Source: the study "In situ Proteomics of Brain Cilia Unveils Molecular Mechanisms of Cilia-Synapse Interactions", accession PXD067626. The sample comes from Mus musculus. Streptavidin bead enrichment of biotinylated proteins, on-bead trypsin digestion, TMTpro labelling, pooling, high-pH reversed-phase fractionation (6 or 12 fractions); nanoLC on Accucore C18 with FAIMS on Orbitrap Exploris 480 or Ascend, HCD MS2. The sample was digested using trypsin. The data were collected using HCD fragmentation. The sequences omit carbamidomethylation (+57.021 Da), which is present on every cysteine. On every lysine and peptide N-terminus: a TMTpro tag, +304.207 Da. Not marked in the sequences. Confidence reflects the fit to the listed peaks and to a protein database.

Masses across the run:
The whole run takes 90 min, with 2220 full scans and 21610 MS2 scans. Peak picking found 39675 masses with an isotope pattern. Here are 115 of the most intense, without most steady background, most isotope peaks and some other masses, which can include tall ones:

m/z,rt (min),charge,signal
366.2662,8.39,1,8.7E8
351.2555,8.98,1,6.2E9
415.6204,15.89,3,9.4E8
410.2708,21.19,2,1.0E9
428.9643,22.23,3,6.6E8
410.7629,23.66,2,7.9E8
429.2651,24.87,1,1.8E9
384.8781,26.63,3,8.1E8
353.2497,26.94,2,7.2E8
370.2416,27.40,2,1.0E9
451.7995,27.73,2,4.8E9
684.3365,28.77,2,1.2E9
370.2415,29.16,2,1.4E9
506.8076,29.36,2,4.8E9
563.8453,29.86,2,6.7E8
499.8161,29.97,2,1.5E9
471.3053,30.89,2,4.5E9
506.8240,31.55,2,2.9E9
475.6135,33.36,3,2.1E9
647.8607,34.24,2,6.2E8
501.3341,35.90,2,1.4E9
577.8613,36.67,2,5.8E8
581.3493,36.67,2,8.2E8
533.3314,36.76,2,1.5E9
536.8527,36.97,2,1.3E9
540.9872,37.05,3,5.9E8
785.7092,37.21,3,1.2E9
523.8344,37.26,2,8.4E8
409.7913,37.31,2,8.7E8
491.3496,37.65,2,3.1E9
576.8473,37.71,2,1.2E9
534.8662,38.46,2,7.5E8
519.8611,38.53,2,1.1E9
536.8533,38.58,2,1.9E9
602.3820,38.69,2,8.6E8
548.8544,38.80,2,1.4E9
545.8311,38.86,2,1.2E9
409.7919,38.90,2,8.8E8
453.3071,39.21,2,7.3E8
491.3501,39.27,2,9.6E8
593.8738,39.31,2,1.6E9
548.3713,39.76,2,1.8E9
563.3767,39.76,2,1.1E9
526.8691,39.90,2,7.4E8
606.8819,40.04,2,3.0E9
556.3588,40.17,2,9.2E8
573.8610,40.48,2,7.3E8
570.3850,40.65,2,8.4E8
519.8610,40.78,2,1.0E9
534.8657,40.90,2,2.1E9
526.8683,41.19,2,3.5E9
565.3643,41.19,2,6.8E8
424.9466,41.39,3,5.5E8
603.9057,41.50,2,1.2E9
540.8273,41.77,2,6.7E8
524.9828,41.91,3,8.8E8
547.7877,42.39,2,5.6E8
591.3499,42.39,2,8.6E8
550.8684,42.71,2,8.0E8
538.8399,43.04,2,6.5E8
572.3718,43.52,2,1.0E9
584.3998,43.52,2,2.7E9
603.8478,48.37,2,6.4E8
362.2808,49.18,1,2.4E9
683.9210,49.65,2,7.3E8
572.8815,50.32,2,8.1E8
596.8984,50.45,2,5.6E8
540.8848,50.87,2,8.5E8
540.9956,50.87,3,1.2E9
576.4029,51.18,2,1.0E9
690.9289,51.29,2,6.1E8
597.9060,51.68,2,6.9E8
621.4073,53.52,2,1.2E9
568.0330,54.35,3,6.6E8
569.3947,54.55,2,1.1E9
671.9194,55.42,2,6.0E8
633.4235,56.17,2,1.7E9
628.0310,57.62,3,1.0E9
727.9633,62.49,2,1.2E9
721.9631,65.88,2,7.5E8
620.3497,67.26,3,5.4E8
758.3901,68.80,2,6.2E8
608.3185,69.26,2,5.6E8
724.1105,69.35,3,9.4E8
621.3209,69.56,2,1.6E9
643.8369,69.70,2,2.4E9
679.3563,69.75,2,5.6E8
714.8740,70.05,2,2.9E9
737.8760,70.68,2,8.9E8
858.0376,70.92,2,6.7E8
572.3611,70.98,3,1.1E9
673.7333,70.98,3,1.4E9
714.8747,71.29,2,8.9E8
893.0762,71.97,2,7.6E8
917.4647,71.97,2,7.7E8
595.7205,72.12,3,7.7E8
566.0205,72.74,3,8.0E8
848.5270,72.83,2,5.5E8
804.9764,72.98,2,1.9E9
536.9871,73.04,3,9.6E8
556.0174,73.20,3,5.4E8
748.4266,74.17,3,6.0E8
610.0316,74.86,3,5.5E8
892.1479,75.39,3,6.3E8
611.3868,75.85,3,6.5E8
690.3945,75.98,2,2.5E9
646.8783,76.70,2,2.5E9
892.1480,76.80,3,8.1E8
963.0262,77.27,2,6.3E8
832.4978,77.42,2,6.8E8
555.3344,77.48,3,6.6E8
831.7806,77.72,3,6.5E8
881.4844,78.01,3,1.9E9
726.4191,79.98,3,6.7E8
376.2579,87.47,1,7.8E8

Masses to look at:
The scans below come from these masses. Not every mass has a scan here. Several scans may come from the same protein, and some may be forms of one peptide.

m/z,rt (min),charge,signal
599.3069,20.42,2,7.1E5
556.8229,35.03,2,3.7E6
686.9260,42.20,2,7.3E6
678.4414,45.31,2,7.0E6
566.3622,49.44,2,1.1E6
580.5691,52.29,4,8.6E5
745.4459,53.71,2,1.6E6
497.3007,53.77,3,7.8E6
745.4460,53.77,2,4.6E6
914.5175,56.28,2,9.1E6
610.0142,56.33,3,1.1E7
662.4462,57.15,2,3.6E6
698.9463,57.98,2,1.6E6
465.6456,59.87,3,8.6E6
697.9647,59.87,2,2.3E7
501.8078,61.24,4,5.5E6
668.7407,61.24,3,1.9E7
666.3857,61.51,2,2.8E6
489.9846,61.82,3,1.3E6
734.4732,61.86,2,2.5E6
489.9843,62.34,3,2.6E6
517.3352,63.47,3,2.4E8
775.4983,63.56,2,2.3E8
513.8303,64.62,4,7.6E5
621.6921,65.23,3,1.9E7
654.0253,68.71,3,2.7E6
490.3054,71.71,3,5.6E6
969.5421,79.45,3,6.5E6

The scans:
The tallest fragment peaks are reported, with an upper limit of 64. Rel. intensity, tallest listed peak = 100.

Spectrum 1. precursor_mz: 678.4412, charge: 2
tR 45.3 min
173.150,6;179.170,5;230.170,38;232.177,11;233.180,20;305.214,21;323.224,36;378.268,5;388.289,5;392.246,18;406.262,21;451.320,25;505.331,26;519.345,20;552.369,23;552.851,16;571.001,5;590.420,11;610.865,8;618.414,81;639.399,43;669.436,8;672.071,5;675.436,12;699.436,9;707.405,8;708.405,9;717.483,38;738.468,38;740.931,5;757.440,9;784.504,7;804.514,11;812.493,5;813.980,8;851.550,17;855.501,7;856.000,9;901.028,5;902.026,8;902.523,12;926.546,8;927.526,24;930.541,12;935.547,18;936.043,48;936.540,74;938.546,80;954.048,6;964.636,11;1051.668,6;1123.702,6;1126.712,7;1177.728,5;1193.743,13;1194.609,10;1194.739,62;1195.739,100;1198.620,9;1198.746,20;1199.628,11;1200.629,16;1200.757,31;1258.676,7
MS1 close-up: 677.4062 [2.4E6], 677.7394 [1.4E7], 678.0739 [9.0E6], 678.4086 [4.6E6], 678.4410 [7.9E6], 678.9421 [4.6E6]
Marked peaks: 305.214 is cleaved tag | 392.246 is b1 | 451.320 is y1 | 505.331 is b2 | 552.369 is y2 | 590.420 is a3 | 618.414 is b3 | 639.399 is y3 | 669.436 is parent-H2O++ | 717.483 is b4 | 738.468 is y4 | 804.514 is b5 | 851.550 is y5 | 964.636 is y6
Ranking:
  SLIVSTK | 0.99

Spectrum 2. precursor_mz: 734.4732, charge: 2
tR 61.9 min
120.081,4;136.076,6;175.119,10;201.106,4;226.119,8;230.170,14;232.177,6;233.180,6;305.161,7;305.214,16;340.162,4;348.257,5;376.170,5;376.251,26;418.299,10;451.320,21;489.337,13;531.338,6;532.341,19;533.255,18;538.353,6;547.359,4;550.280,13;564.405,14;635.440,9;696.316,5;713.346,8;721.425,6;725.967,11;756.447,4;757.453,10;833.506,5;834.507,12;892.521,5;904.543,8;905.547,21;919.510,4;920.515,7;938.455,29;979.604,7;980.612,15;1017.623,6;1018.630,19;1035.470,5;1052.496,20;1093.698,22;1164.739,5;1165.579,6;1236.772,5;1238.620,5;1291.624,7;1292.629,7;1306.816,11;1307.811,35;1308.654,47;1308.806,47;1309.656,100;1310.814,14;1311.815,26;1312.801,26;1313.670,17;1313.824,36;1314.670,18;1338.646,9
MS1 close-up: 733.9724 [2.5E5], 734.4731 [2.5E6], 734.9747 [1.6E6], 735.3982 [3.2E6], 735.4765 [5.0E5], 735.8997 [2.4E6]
Marked peaks: 305.214 is cleaved tag | 348.257 is a1 | 376.251 is b1 | 451.320 is y1 | 489.337 is b2 | 564.405 is y2 | 635.440 is y3 | 725.967 is parent-NH3++ | 833.506 is b6 | 904.543 is b7 | 979.604 is y7 | 1017.623 is b8
Ranking:
  ALGSSLALK | 0.98

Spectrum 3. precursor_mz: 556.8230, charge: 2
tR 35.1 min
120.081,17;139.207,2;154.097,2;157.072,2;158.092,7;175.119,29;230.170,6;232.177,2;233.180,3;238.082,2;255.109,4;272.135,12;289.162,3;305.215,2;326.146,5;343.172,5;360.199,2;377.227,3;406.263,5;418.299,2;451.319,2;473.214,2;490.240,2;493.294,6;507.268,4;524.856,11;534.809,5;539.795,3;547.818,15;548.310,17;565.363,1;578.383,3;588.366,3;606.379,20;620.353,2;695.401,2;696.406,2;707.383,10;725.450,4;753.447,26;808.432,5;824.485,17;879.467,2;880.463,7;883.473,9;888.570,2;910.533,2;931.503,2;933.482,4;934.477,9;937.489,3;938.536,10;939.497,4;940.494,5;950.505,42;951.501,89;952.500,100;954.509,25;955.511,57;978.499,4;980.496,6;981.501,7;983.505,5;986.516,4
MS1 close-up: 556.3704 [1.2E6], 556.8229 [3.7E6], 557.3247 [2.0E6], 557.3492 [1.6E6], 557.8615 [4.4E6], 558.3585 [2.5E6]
Marked peaks: 120.081 is imm. F | 158.092 is y1-NH3 | 175.119 is y1 | 272.135 is y2-NH3 | 289.162 is y2 | 305.215 is cleaved tag | 343.172 is y3-NH3 | 360.199 is y3 | 406.263 is b1 | 490.240 is y4-NH3 | 493.294 is b2 | 507.268 is y4 | 547.818 is parent-H2O++ | 548.310 is parent-NH3++ | 578.383 is a3 | 588.366 is b3-H2O | 606.379 is b3 | 620.353 is y5 | 707.383 is y6 | 725.450 is a4 | 753.447 is b4 | 824.485 is b5 | 910.533 is a6 | 938.536 is b6
Ranking:
  TSLFANR | 0.99

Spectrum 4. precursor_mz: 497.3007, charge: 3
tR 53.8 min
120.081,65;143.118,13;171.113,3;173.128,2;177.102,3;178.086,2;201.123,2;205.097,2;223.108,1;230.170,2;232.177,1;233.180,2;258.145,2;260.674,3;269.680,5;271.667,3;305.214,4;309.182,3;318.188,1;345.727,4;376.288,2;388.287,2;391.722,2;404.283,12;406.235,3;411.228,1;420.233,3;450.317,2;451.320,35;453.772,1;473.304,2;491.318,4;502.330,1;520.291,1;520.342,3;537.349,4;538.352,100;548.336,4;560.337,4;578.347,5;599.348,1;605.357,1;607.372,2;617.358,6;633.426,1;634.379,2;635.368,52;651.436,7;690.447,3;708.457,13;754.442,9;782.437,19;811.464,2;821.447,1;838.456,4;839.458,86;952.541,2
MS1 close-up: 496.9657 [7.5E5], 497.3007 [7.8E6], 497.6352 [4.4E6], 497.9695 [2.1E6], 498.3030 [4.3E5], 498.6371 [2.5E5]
Marked peaks: 120.081 is imm. F | 143.118 is internal-GL-CO | 171.113 is internal-GL | 173.128 is internal-LS-CO | 177.102 is internal-GF-CO | 201.123 is internal-LS | 205.097 is internal-GF | 258.145 is internal-GLS | 260.674 is y2-H2O++ | 269.680 is y2++ | 305.214 is cleaved tag | 345.727 is y4-H2O++ | 376.288 is a1 | 404.283 is b1 | 451.320 is y1 | 473.304 is b2-H2O | 491.318 is b2 | 520.342 is y2-H2O | 538.352 is y2 | 560.337 is b3-H2O | 578.347 is b3 | 607.372 is a4 | 617.358 is b4-H2O | 633.426 is y3-H2O | 635.368 is b4 | 651.436 is y3 | 690.447 is y4-H2O | 708.457 is y4 | 754.442 is a5 | 782.437 is b5 | 811.464 is a6 | 821.447 is b6-H2O | 839.458 is b6 | 952.541 is b7
Ranking:
  VSSGFGLSK | 0.99

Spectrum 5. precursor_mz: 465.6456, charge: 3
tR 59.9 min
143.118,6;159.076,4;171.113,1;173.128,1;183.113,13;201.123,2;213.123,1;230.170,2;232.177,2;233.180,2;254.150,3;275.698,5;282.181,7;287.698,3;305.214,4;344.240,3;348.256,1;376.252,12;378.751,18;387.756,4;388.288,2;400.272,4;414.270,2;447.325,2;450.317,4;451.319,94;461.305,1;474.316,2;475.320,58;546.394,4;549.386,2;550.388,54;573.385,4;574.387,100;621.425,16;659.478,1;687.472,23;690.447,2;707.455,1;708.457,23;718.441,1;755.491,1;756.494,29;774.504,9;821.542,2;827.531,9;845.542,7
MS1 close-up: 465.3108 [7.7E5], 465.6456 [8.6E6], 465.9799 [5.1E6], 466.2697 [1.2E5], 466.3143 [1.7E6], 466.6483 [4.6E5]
Marked peaks: 143.118 is internal-AV-CO | 159.076 is internal-SA | 171.113 is internal-AV | 173.128 is internal-LS-CO | 183.113 is internal-LS-H2O | 201.123 is internal-LS | 275.698 is y2++ | 305.214 is cleaved tag | 348.256 is a1 | 376.252 is b1 | 447.325 is a2 | 451.319 is y1 | 475.320 is b2 | 546.394 is a3 | 550.388 is y2 | 574.387 is b3 | 621.425 is y3 | 659.478 is a4 | 687.472 is b4 | 690.447 is y4-H2O | 708.457 is y4 | 756.494 is b5-H2O | 774.504 is b5 | 821.542 is y5 | 827.531 is b6-H2O | 845.542 is b6
Ranking:
  AVVLSAVK | 0.99

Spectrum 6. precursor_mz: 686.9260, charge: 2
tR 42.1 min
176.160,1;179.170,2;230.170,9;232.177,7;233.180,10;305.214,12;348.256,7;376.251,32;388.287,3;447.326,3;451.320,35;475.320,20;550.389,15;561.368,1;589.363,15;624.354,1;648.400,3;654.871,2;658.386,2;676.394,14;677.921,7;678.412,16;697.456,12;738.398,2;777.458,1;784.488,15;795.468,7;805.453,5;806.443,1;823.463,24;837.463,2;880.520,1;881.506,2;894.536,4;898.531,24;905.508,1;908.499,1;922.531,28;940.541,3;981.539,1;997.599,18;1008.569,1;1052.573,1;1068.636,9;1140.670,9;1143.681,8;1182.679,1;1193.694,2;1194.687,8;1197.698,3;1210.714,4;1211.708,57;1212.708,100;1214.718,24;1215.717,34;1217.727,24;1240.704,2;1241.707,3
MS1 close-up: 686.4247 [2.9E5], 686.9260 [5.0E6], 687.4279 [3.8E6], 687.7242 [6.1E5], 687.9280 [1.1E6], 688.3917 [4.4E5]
Marked peaks: 305.214 is cleaved tag | 348.256 is a1 | 376.251 is b1 | 447.326 is a2 | 451.320 is y1 | 475.320 is b2 | 550.389 is y2 | 561.368 is a3 | 589.363 is b3 | 648.400 is a4 | 658.386 is b4-H2O | 676.394 is b4 | 677.921 is parent-H2O++ | 678.412 is parent-NH3++ | 697.456 is y3 | 784.488 is y4 | 795.468 is a5 | 805.453 is b5-H2O | 806.443 is b5-NH3 | 823.463 is b5 | 880.520 is y5-H2O | 881.506 is y5-NH3 | 894.536 is a6 | 898.531 is y5 | 905.508 is b6-NH3 | 922.531 is b6 | 997.599 is y6
Ranking:
  AVNSFVK | 0.99

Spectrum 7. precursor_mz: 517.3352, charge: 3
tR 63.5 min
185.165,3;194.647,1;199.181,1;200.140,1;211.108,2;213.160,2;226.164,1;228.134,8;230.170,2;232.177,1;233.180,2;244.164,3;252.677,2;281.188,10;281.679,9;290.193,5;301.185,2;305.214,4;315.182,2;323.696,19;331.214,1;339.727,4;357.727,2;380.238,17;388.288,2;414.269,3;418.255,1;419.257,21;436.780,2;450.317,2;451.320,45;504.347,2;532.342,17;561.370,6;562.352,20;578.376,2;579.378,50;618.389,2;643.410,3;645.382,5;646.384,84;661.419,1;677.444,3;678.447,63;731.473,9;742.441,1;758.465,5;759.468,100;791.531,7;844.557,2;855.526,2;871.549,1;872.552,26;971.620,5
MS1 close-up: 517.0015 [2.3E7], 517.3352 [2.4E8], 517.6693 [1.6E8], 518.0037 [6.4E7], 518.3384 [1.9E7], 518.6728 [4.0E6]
Marked peaks: 185.165 is internal-IV-CO | 200.140 is internal-IN-CO | 213.160 is internal-IV | 226.164 is y1++ | 228.134 is internal-IN | 281.679 is y2-NH3++ | 290.193 is y2++ | 305.214 is cleaved tag | 331.214 is y3-NH3++ | 339.727 is y3++ | 419.257 is b1 | 451.320 is y1 | 504.347 is a2 | 532.342 is b2 | 561.370 is y2-H2O | 562.352 is y2-NH3 | 579.378 is y2 | 618.389 is a3 | 646.384 is b3 | 661.419 is y3-NH3 | 678.447 is y3 | 731.473 is a4 | 742.441 is b4-NH3 | 759.468 is b4 | 791.531 is y4 | 844.557 is a5 | 855.526 is b5-NH3 | 872.552 is b5 | 971.620 is b6
Ranking:
  NINLIVQK | 0.99

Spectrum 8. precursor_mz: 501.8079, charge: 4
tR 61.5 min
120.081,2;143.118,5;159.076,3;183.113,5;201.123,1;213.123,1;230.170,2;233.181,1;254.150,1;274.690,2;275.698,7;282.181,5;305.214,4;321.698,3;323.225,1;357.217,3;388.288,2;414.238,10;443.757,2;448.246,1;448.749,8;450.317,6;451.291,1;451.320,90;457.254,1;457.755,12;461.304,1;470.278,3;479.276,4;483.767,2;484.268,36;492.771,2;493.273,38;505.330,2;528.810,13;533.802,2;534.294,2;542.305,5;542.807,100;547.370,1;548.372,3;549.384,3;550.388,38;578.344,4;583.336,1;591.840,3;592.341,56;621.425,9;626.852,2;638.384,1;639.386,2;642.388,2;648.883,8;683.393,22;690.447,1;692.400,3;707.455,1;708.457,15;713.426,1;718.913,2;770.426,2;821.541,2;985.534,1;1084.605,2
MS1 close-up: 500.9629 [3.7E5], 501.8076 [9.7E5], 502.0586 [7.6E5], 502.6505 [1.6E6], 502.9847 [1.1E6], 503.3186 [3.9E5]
Compared with scan 5, the neutral mass is about 609.29 Da heavier. Shared peaks include scan 5's y1, y2, y2++, y3, y4 and y5. Moved by the same mass: scan 5's b1 to 985.534 (b7 here), b2 to 1084.605 (b8 here).
Marked peaks: 159.076 is internal-SA | 183.113 is internal-LS-H2O | 201.123 is internal-LS | 275.698 is y2++ | 305.214 is cleaved tag | 321.698 is b3++ | 357.217 is b4++ | 414.238 is b5++ | 448.749 is b6-H2O++ | 451.320 is y1 | 457.755 is b6++ | 484.268 is b7-H2O++ | 493.273 is b7++ | 505.330 is b2 | 533.802 is b8-H2O++ | 534.294 is b8-NH3++ | 542.807 is b8++ | 550.388 is y2 | 583.336 is b9-H2O++ | 592.341 is b9++ | 621.425 is y3 | 642.388 is b3 | 648.883 is b10++ | 683.393 is b11-H2O++ | 690.447 is y4-H2O | 692.400 is b11++ | 708.457 is y4 | 713.426 is b4 | 718.913 is b12-H2O++ | 821.541 is y5 | 985.534 is b7 | 1084.605 is b8
Ranking:
  LSHANSAVVLSAVK | 0.99

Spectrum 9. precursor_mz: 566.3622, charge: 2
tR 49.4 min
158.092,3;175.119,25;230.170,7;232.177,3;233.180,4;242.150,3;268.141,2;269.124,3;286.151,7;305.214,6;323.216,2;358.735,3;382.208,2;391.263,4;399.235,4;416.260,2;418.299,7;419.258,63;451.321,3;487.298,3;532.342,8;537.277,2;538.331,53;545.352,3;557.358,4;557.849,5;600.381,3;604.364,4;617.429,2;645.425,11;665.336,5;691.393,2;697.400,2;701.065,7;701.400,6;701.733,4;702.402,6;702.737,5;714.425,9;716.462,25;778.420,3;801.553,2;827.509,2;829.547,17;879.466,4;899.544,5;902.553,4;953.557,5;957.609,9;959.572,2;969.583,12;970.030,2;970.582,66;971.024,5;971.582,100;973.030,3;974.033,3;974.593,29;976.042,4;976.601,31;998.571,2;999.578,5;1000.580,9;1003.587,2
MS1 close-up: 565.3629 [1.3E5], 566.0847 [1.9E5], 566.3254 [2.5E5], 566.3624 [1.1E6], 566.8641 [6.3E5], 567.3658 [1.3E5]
Marked peaks: 158.092 is y1-NH3 | 175.119 is y1 | 286.151 is y2-NH3 | 305.214 is cleaved tag | 399.235 is y3-NH3 | 416.260 is y3 | 418.299 is b1 | 487.298 is y4 | 532.342 is b2 | 557.358 is parent-H2O++ | 557.849 is parent-NH3++ | 600.381 is y5 | 617.429 is a3 | 645.425 is b3 | 697.400 is y6-NH3 | 714.425 is y6 | 716.462 is b4 | 801.553 is a5 | 829.547 is b5 | 957.609 is b6
Ranking:
  LNLALQR | 0.99

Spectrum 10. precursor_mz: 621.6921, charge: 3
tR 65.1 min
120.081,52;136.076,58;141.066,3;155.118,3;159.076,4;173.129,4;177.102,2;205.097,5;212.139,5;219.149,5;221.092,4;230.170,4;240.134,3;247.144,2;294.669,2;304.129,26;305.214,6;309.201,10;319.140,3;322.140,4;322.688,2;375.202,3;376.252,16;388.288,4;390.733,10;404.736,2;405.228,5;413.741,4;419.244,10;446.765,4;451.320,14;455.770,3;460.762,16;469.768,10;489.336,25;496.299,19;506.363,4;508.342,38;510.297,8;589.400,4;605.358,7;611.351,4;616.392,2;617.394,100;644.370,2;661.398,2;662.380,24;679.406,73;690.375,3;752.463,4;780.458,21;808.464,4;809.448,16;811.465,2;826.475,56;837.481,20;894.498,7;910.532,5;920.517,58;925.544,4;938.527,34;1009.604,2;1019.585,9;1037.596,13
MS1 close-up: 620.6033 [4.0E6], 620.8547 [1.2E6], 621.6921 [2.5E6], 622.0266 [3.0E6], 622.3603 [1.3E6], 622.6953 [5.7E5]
Marked peaks: 120.081 is imm. F | 136.076 is imm. Y | 141.066 is internal-GT-H2O | 159.076 is internal-GT | 177.102 is internal-FG-CO | 205.097 is internal-FG | 219.149 is internal-VF-CO | 221.092 is internal-YG | 247.144 is internal-VF | 304.129 is internal-YGT-H2O | 305.214 is cleaved tag | 319.140 is internal-FGN | 322.140 is internal-YGT | 376.252 is b1 | 405.228 is y5-NH3++ | 413.741 is y5++ | 451.320 is y1 | 489.336 is b2 | 508.342 is y2 | 589.400 is a3 | 605.358 is y3-NH3 | 617.394 is b3 | 661.398 is y4-H2O | 662.380 is y4-NH3 | 679.406 is y4 | 752.463 is a4 | 780.458 is b4 | 809.448 is y5-NH3 | 826.475 is y5 | 837.481 is b5 | 910.532 is a6 | 920.517 is b6-H2O | 925.544 is y6 | 938.527 is b6 | 1009.604 is a7 | 1019.585 is b7-H2O | 1037.596 is b7
Ranking:
  ALQYGTVFGNGK | 0.99

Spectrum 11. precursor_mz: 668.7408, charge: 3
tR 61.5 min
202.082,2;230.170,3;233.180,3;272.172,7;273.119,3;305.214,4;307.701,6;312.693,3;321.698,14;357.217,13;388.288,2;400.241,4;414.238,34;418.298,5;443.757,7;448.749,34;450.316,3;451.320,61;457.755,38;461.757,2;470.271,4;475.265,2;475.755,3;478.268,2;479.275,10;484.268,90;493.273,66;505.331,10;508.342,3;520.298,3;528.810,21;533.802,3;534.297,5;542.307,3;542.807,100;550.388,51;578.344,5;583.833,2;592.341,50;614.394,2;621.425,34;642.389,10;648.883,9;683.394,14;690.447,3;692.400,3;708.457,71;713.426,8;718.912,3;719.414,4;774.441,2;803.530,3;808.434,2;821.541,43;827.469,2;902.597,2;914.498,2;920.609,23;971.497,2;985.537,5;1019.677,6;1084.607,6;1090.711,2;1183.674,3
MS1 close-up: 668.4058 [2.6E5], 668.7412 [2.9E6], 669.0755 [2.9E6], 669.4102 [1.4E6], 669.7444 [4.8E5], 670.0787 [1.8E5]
The same neutral mass as scan 8, at another charge and at about the same time. The peaks in common include scan 8's b9++, b10++, b11++, y1, y2, y3, y4 and y5.
Marked peaks: 202.082 is internal-NS | 273.119 is internal-ANS | 305.214 is cleaved tag | 312.693 is b3-H2O++ | 321.698 is b3++ | 357.217 is b4++ | 414.238 is b5++ | 418.298 is b1 | 448.749 is b6-H2O++ | 451.320 is y1 | 457.755 is b6++ | 484.268 is b7-H2O++ | 493.273 is b7++ | 505.331 is b2 | 533.802 is b8-H2O++ | 534.297 is b8-NH3++ | 542.807 is b8++ | 550.388 is y2 | 583.833 is b9-NH3++ | 592.341 is b9++ | 614.394 is a3 | 621.425 is y3 | 642.389 is b3 | 648.883 is b10++ | 683.394 is b11-H2O++ | 690.447 is y4-H2O | 692.400 is b11++ | 708.457 is y4 | 713.426 is b4 | 718.912 is b12-H2O++ | 719.414 is b12-H2O++ M+1 | 803.530 is y5-H2O | 821.541 is y5 | 827.469 is b5 | 902.597 is y6-H2O | 914.498 is b6 | 920.609 is y6 | 985.537 is b7 | 1019.677 is y7 | 1084.607 is b8 | 1090.711 is y8 | 1183.674 is b9
Ranking:
  LSHANSAVVLSAVK | 0.99

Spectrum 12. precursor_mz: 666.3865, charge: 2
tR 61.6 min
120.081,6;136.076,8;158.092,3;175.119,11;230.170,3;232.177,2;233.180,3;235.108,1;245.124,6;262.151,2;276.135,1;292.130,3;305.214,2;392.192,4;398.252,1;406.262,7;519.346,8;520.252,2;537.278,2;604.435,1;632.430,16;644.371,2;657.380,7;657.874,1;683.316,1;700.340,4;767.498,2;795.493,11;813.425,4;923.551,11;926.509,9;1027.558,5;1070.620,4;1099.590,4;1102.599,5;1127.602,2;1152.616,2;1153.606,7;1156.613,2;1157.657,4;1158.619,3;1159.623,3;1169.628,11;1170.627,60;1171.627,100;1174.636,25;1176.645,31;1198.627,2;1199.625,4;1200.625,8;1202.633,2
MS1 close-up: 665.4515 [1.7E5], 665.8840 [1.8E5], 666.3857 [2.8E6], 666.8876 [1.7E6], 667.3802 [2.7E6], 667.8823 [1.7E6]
Marked peaks: 120.081 is imm. F | 136.076 is imm. Y | 158.092 is y1-NH3 | 175.119 is y1 | 245.124 is y2-NH3 | 262.151 is y2 | 305.214 is cleaved tag | 392.192 is y3-NH3 | 406.262 is b1 | 519.346 is b2 | 520.252 is y4-NH3 | 537.278 is y4 | 604.435 is a3 | 632.430 is b3 | 657.380 is parent-H2O++ | 657.874 is parent-NH3++ | 683.316 is y5-NH3 | 700.340 is y5 | 767.498 is a4 | 795.493 is b4 | 813.425 is y6 | 923.551 is b5 | 926.509 is y7 | 1070.620 is b6 | 1157.657 is b7
Ranking:
  TILYQFSR | 0.99

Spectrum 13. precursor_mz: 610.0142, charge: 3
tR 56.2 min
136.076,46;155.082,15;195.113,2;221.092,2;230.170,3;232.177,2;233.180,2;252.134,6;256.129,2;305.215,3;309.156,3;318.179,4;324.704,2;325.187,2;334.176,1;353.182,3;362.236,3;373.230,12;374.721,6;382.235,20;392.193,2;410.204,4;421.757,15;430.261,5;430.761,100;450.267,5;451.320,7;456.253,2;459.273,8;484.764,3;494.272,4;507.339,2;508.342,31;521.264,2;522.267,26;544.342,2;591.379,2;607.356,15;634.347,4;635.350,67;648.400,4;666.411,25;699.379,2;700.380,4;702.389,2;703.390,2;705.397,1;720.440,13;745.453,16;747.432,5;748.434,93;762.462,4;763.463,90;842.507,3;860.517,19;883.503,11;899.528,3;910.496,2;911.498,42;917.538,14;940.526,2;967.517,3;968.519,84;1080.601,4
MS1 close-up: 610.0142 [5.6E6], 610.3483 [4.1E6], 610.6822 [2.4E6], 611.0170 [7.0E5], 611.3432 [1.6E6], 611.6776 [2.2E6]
Marked peaks: 136.076 is imm. Y | 155.082 is internal-GP | 195.113 is internal-PP | 221.092 is internal-YG | 252.134 is internal-GPP | 256.129 is internal-PGT | 305.215 is cleaved tag | 309.156 is internal-GPPG | 324.704 is y4-H2O++ | 334.176 is internal-LYG | 353.182 is internal-PPGT | 362.236 is b1 | 373.230 is y5-H2O++ | 382.235 is y5++ | 410.204 is internal-PPGTG | 421.757 is y6-H2O++ | 430.761 is y6++ | 450.267 is y7-H2O++ | 451.320 is y1 | 459.273 is y7++ | 494.272 is a2 | 508.342 is y2 | 522.267 is b2 | 591.379 is y3-H2O | 607.356 is a3 | 635.350 is b3 | 648.400 is y4-H2O | 666.411 is y4 | 720.440 is a4 | 745.453 is y5-H2O | 748.434 is b4 | 763.463 is y5 | 842.507 is y6-H2O | 860.517 is y6 | 883.503 is a5 | 899.528 is y7-H2O | 911.498 is b5 | 917.538 is y7 | 940.526 is a6 | 968.519 is b6 | 1080.601 is y8
Ranking:
  GCLLYGPPGTGK | 0.99

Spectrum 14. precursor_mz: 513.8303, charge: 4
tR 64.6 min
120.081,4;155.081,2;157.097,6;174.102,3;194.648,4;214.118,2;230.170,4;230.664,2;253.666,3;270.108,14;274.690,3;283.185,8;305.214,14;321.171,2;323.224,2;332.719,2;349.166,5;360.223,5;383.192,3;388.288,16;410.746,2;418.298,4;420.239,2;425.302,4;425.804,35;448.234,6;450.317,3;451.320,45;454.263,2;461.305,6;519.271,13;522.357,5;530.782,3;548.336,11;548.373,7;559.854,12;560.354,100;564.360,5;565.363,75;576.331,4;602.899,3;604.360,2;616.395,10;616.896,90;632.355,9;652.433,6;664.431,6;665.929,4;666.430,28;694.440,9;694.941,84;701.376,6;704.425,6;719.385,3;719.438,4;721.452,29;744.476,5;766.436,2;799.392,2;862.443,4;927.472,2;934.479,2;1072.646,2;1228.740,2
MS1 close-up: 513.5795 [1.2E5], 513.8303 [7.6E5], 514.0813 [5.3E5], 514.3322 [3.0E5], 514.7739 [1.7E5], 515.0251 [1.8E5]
Marked peaks: 155.081 is internal-PG | 157.097 is internal-VG | 214.118 is internal-VN | 270.108 is internal-PGD | 283.185 is y2++ | 305.214 is cleaved tag | 332.719 is y3++ | 383.192 is internal-PGDL | 418.298 is b1 | 425.804 is b2++ | 451.320 is y1 | 548.336 is y2-NH3 | 560.354 is b5++ | 565.363 is y2 | 616.896 is b6++ | 664.431 is y3 | 666.430 is b7++ | 694.941 is b8++ | 704.425 is y4-NH3 | 721.452 is y4 | 744.476 is b9++
Ranking:
  LKPGDLVGVNK | 0.99

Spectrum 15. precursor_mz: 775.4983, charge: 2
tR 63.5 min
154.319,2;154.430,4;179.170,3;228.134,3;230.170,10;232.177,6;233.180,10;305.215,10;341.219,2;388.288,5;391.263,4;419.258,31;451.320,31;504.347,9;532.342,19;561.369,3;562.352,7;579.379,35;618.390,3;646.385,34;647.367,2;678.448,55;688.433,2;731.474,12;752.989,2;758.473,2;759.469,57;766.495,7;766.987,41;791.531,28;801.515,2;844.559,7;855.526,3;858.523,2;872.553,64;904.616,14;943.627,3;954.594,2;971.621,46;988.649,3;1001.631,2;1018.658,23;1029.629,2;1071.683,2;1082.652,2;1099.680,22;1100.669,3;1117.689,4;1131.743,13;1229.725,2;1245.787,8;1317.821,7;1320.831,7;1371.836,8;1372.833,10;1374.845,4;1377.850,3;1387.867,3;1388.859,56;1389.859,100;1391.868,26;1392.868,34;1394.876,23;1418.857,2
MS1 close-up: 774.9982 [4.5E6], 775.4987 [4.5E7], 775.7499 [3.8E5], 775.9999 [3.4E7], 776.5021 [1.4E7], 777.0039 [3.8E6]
Same neutral mass as scan 7, at another charge and at about the same time. Shared peaks include scan 7's b3, b4, b5, b6, y1, y2, y3 and y4.
Marked peaks: 228.134 is internal-IN | 305.215 is cleaved tag | 341.219 is internal-INL | 391.263 is a1 | 419.258 is b1 | 451.320 is y1 | 504.347 is a2 | 532.342 is b2 | 561.369 is y2-H2O | 562.352 is y2-NH3 | 579.379 is y2 | 618.390 is a3 | 646.385 is b3 | 678.448 is y3 | 731.474 is a4 | 759.469 is b4 | 766.495 is parent-H2O++ | 766.987 is parent-NH3++ | 791.531 is y4 | 844.559 is a5 | 855.526 is b5-NH3 | 872.553 is b5 | 904.616 is y5 | 943.627 is a6 | 954.594 is b6-NH3 | 971.621 is b6 | 1001.631 is y6-NH3 | 1018.658 is y6 | 1071.683 is a7 | 1082.652 is b7-NH3 | 1099.680 is b7 | 1131.743 is y7
Ranking:
  NINLIVQK | 0.99

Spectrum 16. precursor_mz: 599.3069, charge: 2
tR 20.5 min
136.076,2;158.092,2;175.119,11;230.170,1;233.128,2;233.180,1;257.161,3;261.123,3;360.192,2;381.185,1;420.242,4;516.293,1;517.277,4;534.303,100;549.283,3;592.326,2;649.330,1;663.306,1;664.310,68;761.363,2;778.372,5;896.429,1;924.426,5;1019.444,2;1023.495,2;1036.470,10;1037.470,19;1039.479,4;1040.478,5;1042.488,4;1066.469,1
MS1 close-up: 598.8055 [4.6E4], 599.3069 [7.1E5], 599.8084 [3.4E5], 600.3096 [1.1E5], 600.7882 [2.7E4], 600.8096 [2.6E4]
Marked peaks: 136.076 is imm. Y | 158.092 is y1-NH3 | 175.119 is y1 | 233.128 is internal-PY-CO | 257.161 is y2-NH3 | 261.123 is internal-PY | 360.192 is internal-PYV | 420.242 is b1 | 516.293 is y4-H2O | 517.277 is y4-NH3 | 534.303 is y4 | 549.283 is b2 | 649.330 is y5 | 664.310 is b3 | 761.363 is b4 | 778.372 is y6 | 896.429 is a5 | 924.426 is b5 | 1023.495 is b6
Ranking:
  DEDPYVR | 0.99

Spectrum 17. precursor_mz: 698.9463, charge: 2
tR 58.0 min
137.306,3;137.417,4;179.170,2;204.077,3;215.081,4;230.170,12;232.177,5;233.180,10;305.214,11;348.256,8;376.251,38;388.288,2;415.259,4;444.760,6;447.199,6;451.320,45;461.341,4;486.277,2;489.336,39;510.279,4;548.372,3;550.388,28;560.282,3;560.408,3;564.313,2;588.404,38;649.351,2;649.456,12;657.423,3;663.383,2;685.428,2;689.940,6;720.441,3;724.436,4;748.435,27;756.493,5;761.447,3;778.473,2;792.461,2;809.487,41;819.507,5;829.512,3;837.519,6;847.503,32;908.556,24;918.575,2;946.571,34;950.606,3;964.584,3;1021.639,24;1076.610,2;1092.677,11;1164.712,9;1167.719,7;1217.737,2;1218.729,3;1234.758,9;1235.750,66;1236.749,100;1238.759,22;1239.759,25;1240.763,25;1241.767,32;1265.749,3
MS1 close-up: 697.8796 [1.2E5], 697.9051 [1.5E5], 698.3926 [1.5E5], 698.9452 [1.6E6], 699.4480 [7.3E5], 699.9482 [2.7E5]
Marked peaks: 305.214 is cleaved tag | 348.256 is a1 | 376.251 is b1 | 451.320 is y1 | 461.341 is a2 | 489.336 is b2 | 550.388 is y2 | 560.408 is a3 | 588.404 is b3 | 649.456 is y3 | 689.940 is parent-H2O++ | 720.441 is a4 | 748.435 is b4 | 792.461 is y4-NH3 | 809.487 is y4 | 819.507 is a5 | 847.503 is b5 | 908.556 is y5 | 918.575 is a6 | 946.571 is b6 | 1021.639 is y6
Ranking:
  ALVCVVK | 0.99

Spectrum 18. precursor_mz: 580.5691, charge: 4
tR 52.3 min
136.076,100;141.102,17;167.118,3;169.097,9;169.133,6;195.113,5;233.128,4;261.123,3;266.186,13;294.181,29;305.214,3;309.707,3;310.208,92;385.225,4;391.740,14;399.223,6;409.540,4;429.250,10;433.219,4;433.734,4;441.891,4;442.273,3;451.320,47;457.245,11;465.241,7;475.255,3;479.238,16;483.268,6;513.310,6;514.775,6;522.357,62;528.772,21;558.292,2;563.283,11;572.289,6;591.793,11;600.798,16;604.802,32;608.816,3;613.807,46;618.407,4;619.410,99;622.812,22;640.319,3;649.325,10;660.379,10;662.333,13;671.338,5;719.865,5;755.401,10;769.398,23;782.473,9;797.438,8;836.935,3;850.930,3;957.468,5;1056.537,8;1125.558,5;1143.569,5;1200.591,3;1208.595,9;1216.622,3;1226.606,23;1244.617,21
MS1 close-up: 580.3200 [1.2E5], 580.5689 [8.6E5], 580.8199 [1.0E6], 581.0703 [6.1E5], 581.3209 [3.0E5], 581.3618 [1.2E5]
Marked peaks: 136.076 is imm. Y | 141.102 is internal-PA-CO | 167.118 is internal-PP-CO | 169.097 is internal-PA | 195.113 is internal-PP | 233.128 is internal-YP-CO | 261.123 is internal-YP | 294.181 is internal-PPV | 305.214 is cleaved tag | 310.208 is y3++ | 391.740 is y4++ | 399.223 is b4++ | 442.273 is b1 | 451.320 is y1 | 457.245 is internal-PPVY | 479.238 is b5++ | 513.310 is b2 | 522.357 is y2 | 528.772 is b6++ | 563.283 is b7-H2O++ | 572.289 is b7++ | 613.807 is b8-H2O++ | 619.410 is y3 | 622.812 is b8++ | 660.379 is b3 | 662.333 is b9-H2O++ | 671.338 is b9++ | 719.865 is b10++ | 769.398 is b11++ | 782.473 is y4 | 797.438 is b4 | 850.930 is b12++ | 957.468 is b5 | 1056.537 is b6 | 1125.558 is b7-H2O | 1143.569 is b7 | 1216.622 is a8 | 1226.606 is b8-H2O | 1244.617 is b8
Ranking:
  HAFHCVSTPPVYPAK | 0.99

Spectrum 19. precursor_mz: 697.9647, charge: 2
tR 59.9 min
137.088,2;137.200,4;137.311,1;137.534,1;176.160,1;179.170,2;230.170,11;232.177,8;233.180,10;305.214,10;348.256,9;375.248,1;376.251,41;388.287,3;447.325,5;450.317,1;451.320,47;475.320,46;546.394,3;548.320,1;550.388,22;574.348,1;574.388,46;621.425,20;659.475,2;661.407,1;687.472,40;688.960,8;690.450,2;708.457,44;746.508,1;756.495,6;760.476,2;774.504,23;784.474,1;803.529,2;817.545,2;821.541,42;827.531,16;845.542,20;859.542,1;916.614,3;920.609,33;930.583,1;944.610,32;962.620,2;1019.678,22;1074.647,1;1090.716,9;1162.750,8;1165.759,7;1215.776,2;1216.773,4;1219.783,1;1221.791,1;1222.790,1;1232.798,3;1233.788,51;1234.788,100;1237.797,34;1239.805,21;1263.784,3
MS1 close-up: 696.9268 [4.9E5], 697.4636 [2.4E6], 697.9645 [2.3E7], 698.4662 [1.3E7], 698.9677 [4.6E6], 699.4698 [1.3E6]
Same neutral mass as scan 5, in a different charge state and at about the same time. The peaks in common include that scan's b4, b5, b6, y1, y2, y3, y4 and y5.
Marked peaks: 305.214 is cleaved tag | 348.256 is a1 | 376.251 is b1 | 447.325 is a2 | 451.320 is y1 | 475.320 is b2 | 546.394 is a3 | 550.388 is y2 | 574.388 is b3 | 621.425 is y3 | 659.475 is a4 | 687.472 is b4 | 688.960 is parent-H2O++ | 690.450 is y4-H2O | 708.457 is y4 | 746.508 is a5 | 756.495 is b5-H2O | 774.504 is b5 | 803.529 is y5-H2O | 817.545 is a6 | 821.541 is y5 | 827.531 is b6-H2O | 845.542 is b6 | 916.614 is a7 | 920.609 is y6 | 944.610 is b7 | 1019.678 is y7
Ranking:
  AVVLSAVK | 0.99

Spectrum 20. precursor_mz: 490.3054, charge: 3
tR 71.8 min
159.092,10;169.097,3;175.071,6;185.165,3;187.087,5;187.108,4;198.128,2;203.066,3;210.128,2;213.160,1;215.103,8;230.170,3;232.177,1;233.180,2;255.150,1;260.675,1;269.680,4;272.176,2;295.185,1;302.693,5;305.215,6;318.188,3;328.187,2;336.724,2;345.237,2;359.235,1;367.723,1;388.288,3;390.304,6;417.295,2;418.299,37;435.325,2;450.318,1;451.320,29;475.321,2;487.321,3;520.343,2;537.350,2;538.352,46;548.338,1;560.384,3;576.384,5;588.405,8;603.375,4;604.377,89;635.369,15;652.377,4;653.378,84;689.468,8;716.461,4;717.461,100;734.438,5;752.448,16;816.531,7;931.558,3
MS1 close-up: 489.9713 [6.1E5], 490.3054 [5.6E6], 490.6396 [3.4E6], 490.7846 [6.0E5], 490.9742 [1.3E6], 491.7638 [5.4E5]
Marked peaks: 159.092 is imm. W | 175.071 is internal-DS-CO | 185.165 is internal-LV-CO | 187.108 is internal-VD-CO | 203.066 is internal-DS | 213.160 is internal-LV | 215.103 is internal-VD | 260.675 is y2-H2O++ | 269.680 is y2++ | 305.215 is cleaved tag | 318.188 is y3-H2O++ | 328.187 is internal-LVD | 367.723 is y4-H2O++ | 390.304 is a1 | 418.299 is b1 | 451.320 is y1 | 520.343 is y2-H2O | 538.352 is y2 | 576.384 is a2 | 604.377 is b2 | 635.369 is y3-H2O | 653.378 is y3 | 689.468 is a3 | 717.461 is b3 | 734.438 is y4-H2O | 752.448 is y4 | 816.531 is b4 | 931.558 is b5
Ranking:
  IWLVDSK | 0.99

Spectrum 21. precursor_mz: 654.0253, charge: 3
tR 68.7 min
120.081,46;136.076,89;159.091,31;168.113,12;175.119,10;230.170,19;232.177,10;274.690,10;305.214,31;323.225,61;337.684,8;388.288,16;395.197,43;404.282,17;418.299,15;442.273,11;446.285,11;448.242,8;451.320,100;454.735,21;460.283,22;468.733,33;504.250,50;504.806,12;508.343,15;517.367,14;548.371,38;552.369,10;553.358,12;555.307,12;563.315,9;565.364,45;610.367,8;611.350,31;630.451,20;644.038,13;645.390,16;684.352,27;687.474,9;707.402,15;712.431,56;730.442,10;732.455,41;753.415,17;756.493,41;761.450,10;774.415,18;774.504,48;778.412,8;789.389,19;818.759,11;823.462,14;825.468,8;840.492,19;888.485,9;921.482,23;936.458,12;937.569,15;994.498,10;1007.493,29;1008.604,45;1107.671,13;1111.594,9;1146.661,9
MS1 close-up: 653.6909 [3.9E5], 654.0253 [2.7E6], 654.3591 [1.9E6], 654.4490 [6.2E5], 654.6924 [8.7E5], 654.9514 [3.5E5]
Marked peaks: 120.081 is imm. F | 305.214 is cleaved tag | 337.684 is b3++ | 395.197 is b4++ | 442.273 is b1 | 451.320 is y1 | 468.733 is b5++ | 504.250 is b6++ | 555.307 is b2-H2O | 565.364 is y2 | 712.431 is y3 | 789.389 is b4 | 823.462 is y4-NH3 | 840.492 is y4 | 936.458 is b5 | 1007.493 is b6
Ranking:
  HMTDFAIQFNK | 0.99

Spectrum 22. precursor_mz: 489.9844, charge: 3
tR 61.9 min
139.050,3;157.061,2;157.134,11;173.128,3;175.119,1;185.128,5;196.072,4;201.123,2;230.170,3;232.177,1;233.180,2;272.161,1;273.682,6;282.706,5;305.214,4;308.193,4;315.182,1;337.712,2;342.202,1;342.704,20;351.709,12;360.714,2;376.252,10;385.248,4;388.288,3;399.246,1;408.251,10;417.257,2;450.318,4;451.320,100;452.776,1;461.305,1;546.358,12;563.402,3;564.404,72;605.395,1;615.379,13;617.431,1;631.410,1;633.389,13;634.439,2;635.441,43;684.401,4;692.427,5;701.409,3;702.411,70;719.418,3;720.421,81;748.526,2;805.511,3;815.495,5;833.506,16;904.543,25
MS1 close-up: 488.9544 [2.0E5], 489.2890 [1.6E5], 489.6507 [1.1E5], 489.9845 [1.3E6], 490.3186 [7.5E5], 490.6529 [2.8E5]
Same neutral mass as scan 2, at another charge and at about the same time. Recurring here: that scan's b1, b6, b7, y1, y2 and y3.
Marked peaks: 157.134 is internal-LA-CO | 173.128 is internal-SL-CO | 185.128 is internal-LA | 201.123 is internal-SL | 272.161 is internal-SLA | 282.706 is y2++ | 305.214 is cleaved tag | 376.252 is b1 | 451.320 is y1 | 546.358 is b3 | 564.404 is y2 | 605.395 is a4 | 615.379 is b4-H2O | 617.431 is y3-H2O | 633.389 is b4 | 635.441 is y3 | 692.427 is a5 | 702.411 is b5-H2O | 720.421 is b5 | 748.526 is y4 | 805.511 is a6 | 815.495 is b6-H2O | 833.506 is b6 | 904.543 is b7
Ranking:
  ALGSSLALK | 0.99

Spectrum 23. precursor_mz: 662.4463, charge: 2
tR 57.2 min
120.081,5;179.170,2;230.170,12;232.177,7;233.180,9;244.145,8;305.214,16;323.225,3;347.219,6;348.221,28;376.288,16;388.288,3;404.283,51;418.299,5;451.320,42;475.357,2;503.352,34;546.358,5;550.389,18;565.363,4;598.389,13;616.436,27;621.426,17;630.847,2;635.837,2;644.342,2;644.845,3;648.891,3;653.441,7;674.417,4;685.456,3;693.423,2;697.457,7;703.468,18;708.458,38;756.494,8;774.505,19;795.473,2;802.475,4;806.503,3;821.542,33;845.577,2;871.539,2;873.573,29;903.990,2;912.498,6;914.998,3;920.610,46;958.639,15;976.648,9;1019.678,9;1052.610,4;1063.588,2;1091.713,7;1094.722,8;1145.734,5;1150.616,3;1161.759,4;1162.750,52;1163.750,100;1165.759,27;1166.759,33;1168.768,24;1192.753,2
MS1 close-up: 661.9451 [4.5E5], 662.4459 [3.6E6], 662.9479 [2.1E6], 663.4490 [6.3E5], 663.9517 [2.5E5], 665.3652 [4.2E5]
Compared with scan 19, the neutral mass is about 71.04 Da lighter. Recurring here: that scan's y1, y2, y3, y4, y5 and y6. Shifted by that mass: scan 19's b2 to 404.283 (b1 here), b3 to 503.352 (b2 here), b4 to 616.436 (b3 here), b5 to 703.468 (b4 here), b6 to 774.505 (b5 here).
Marked peaks: 305.214 is cleaved tag | 376.288 is a1 | 404.283 is b1 | 451.320 is y1 | 475.357 is a2 | 503.352 is b2 | 550.389 is y2 | 616.436 is b3 | 621.426 is y3 | 653.441 is parent-H2O++ | 685.456 is b4-H2O | 703.468 is b4 | 708.458 is y4 | 756.494 is b5-H2O | 774.505 is b5 | 821.542 is y5 | 845.577 is a6 | 873.573 is b6 | 920.610 is y6
Ranking:
  VVLSAVK | 0.99

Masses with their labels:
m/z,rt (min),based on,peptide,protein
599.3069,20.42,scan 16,DEDPYVR,Ap2b1 (or a close relative)
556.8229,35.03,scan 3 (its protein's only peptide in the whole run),TSLFANR,Agap2 (rests on one peptide)
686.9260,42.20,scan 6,AVNSFVK,Ap2b1
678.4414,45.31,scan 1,SLIVSTK,Wdfy3
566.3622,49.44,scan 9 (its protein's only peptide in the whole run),LNLALQR,Gucy1a1 (rests on one peptide)
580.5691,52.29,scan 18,HAFHCVSTPPVYPAK,Wdfy3
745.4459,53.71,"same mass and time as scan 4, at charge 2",VSSGFGLSK,Wdfy3
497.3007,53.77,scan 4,VSSGFGLSK,Wdfy3
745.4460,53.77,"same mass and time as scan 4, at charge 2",VSSGFGLSK,Wdfy3
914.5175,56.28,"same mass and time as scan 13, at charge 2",GCLLYGPPGTGK,Psmc6
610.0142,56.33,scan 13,GCLLYGPPGTGK,Psmc6
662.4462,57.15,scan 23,VVLSAVK,Ap2b1 (or a close relative)
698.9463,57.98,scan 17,ALVCVVK,Wdfy3
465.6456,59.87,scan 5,AVVLSAVK,Ap2b1 (or a close relative)
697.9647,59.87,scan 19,AVVLSAVK,Ap2b1 (or a close relative)
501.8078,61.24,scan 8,LSHANSAVVLSAVK,Ap2b1 (or a close relative)
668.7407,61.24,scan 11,LSHANSAVVLSAVK,Ap2b1 (or a close relative)
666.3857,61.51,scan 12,TILYQFSR,Wdfy3
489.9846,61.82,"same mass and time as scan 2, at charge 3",ALGSSLALK,Sv2a
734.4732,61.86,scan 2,ALGSSLALK,Sv2a
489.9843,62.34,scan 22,ALGSSLALK,Sv2a
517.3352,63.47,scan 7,NINLIVQK,Ap2b1 (or a close relative)
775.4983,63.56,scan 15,NINLIVQK,Ap2b1 (or a close relative)
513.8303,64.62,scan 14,LKPGDLVGVNK,Psmc3
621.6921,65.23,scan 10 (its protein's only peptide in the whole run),ALQYGTVFGNGK,Atp8a1 (rests on one peptide)
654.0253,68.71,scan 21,HMTDFAIQFNK,Ap2b1
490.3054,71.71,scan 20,IWLVDSK,Me1
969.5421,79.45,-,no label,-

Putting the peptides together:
- Scans 1, 4, 12, 17 and 18: 5 peptides of WD repeat and FYVE domain-containing protein 3 (Wdfy3, Q6VNB8). These scans cover residues 811-825, 1149-1155, 1433-1439, 2098-2105 and 2275-2283 of its 3508 residues.
- Scans 5, 6, 7, 8, 11, 15, 16, 19, 21 and 23: 7 peptides of AP-2 complex subunit beta (Ap2b1, Q9DBG3). These scans cover residues 87-93, 132-138, 248-261, 305-312 and 749-759 of its 937 residues. 5 of the peptides could also come from a close relative.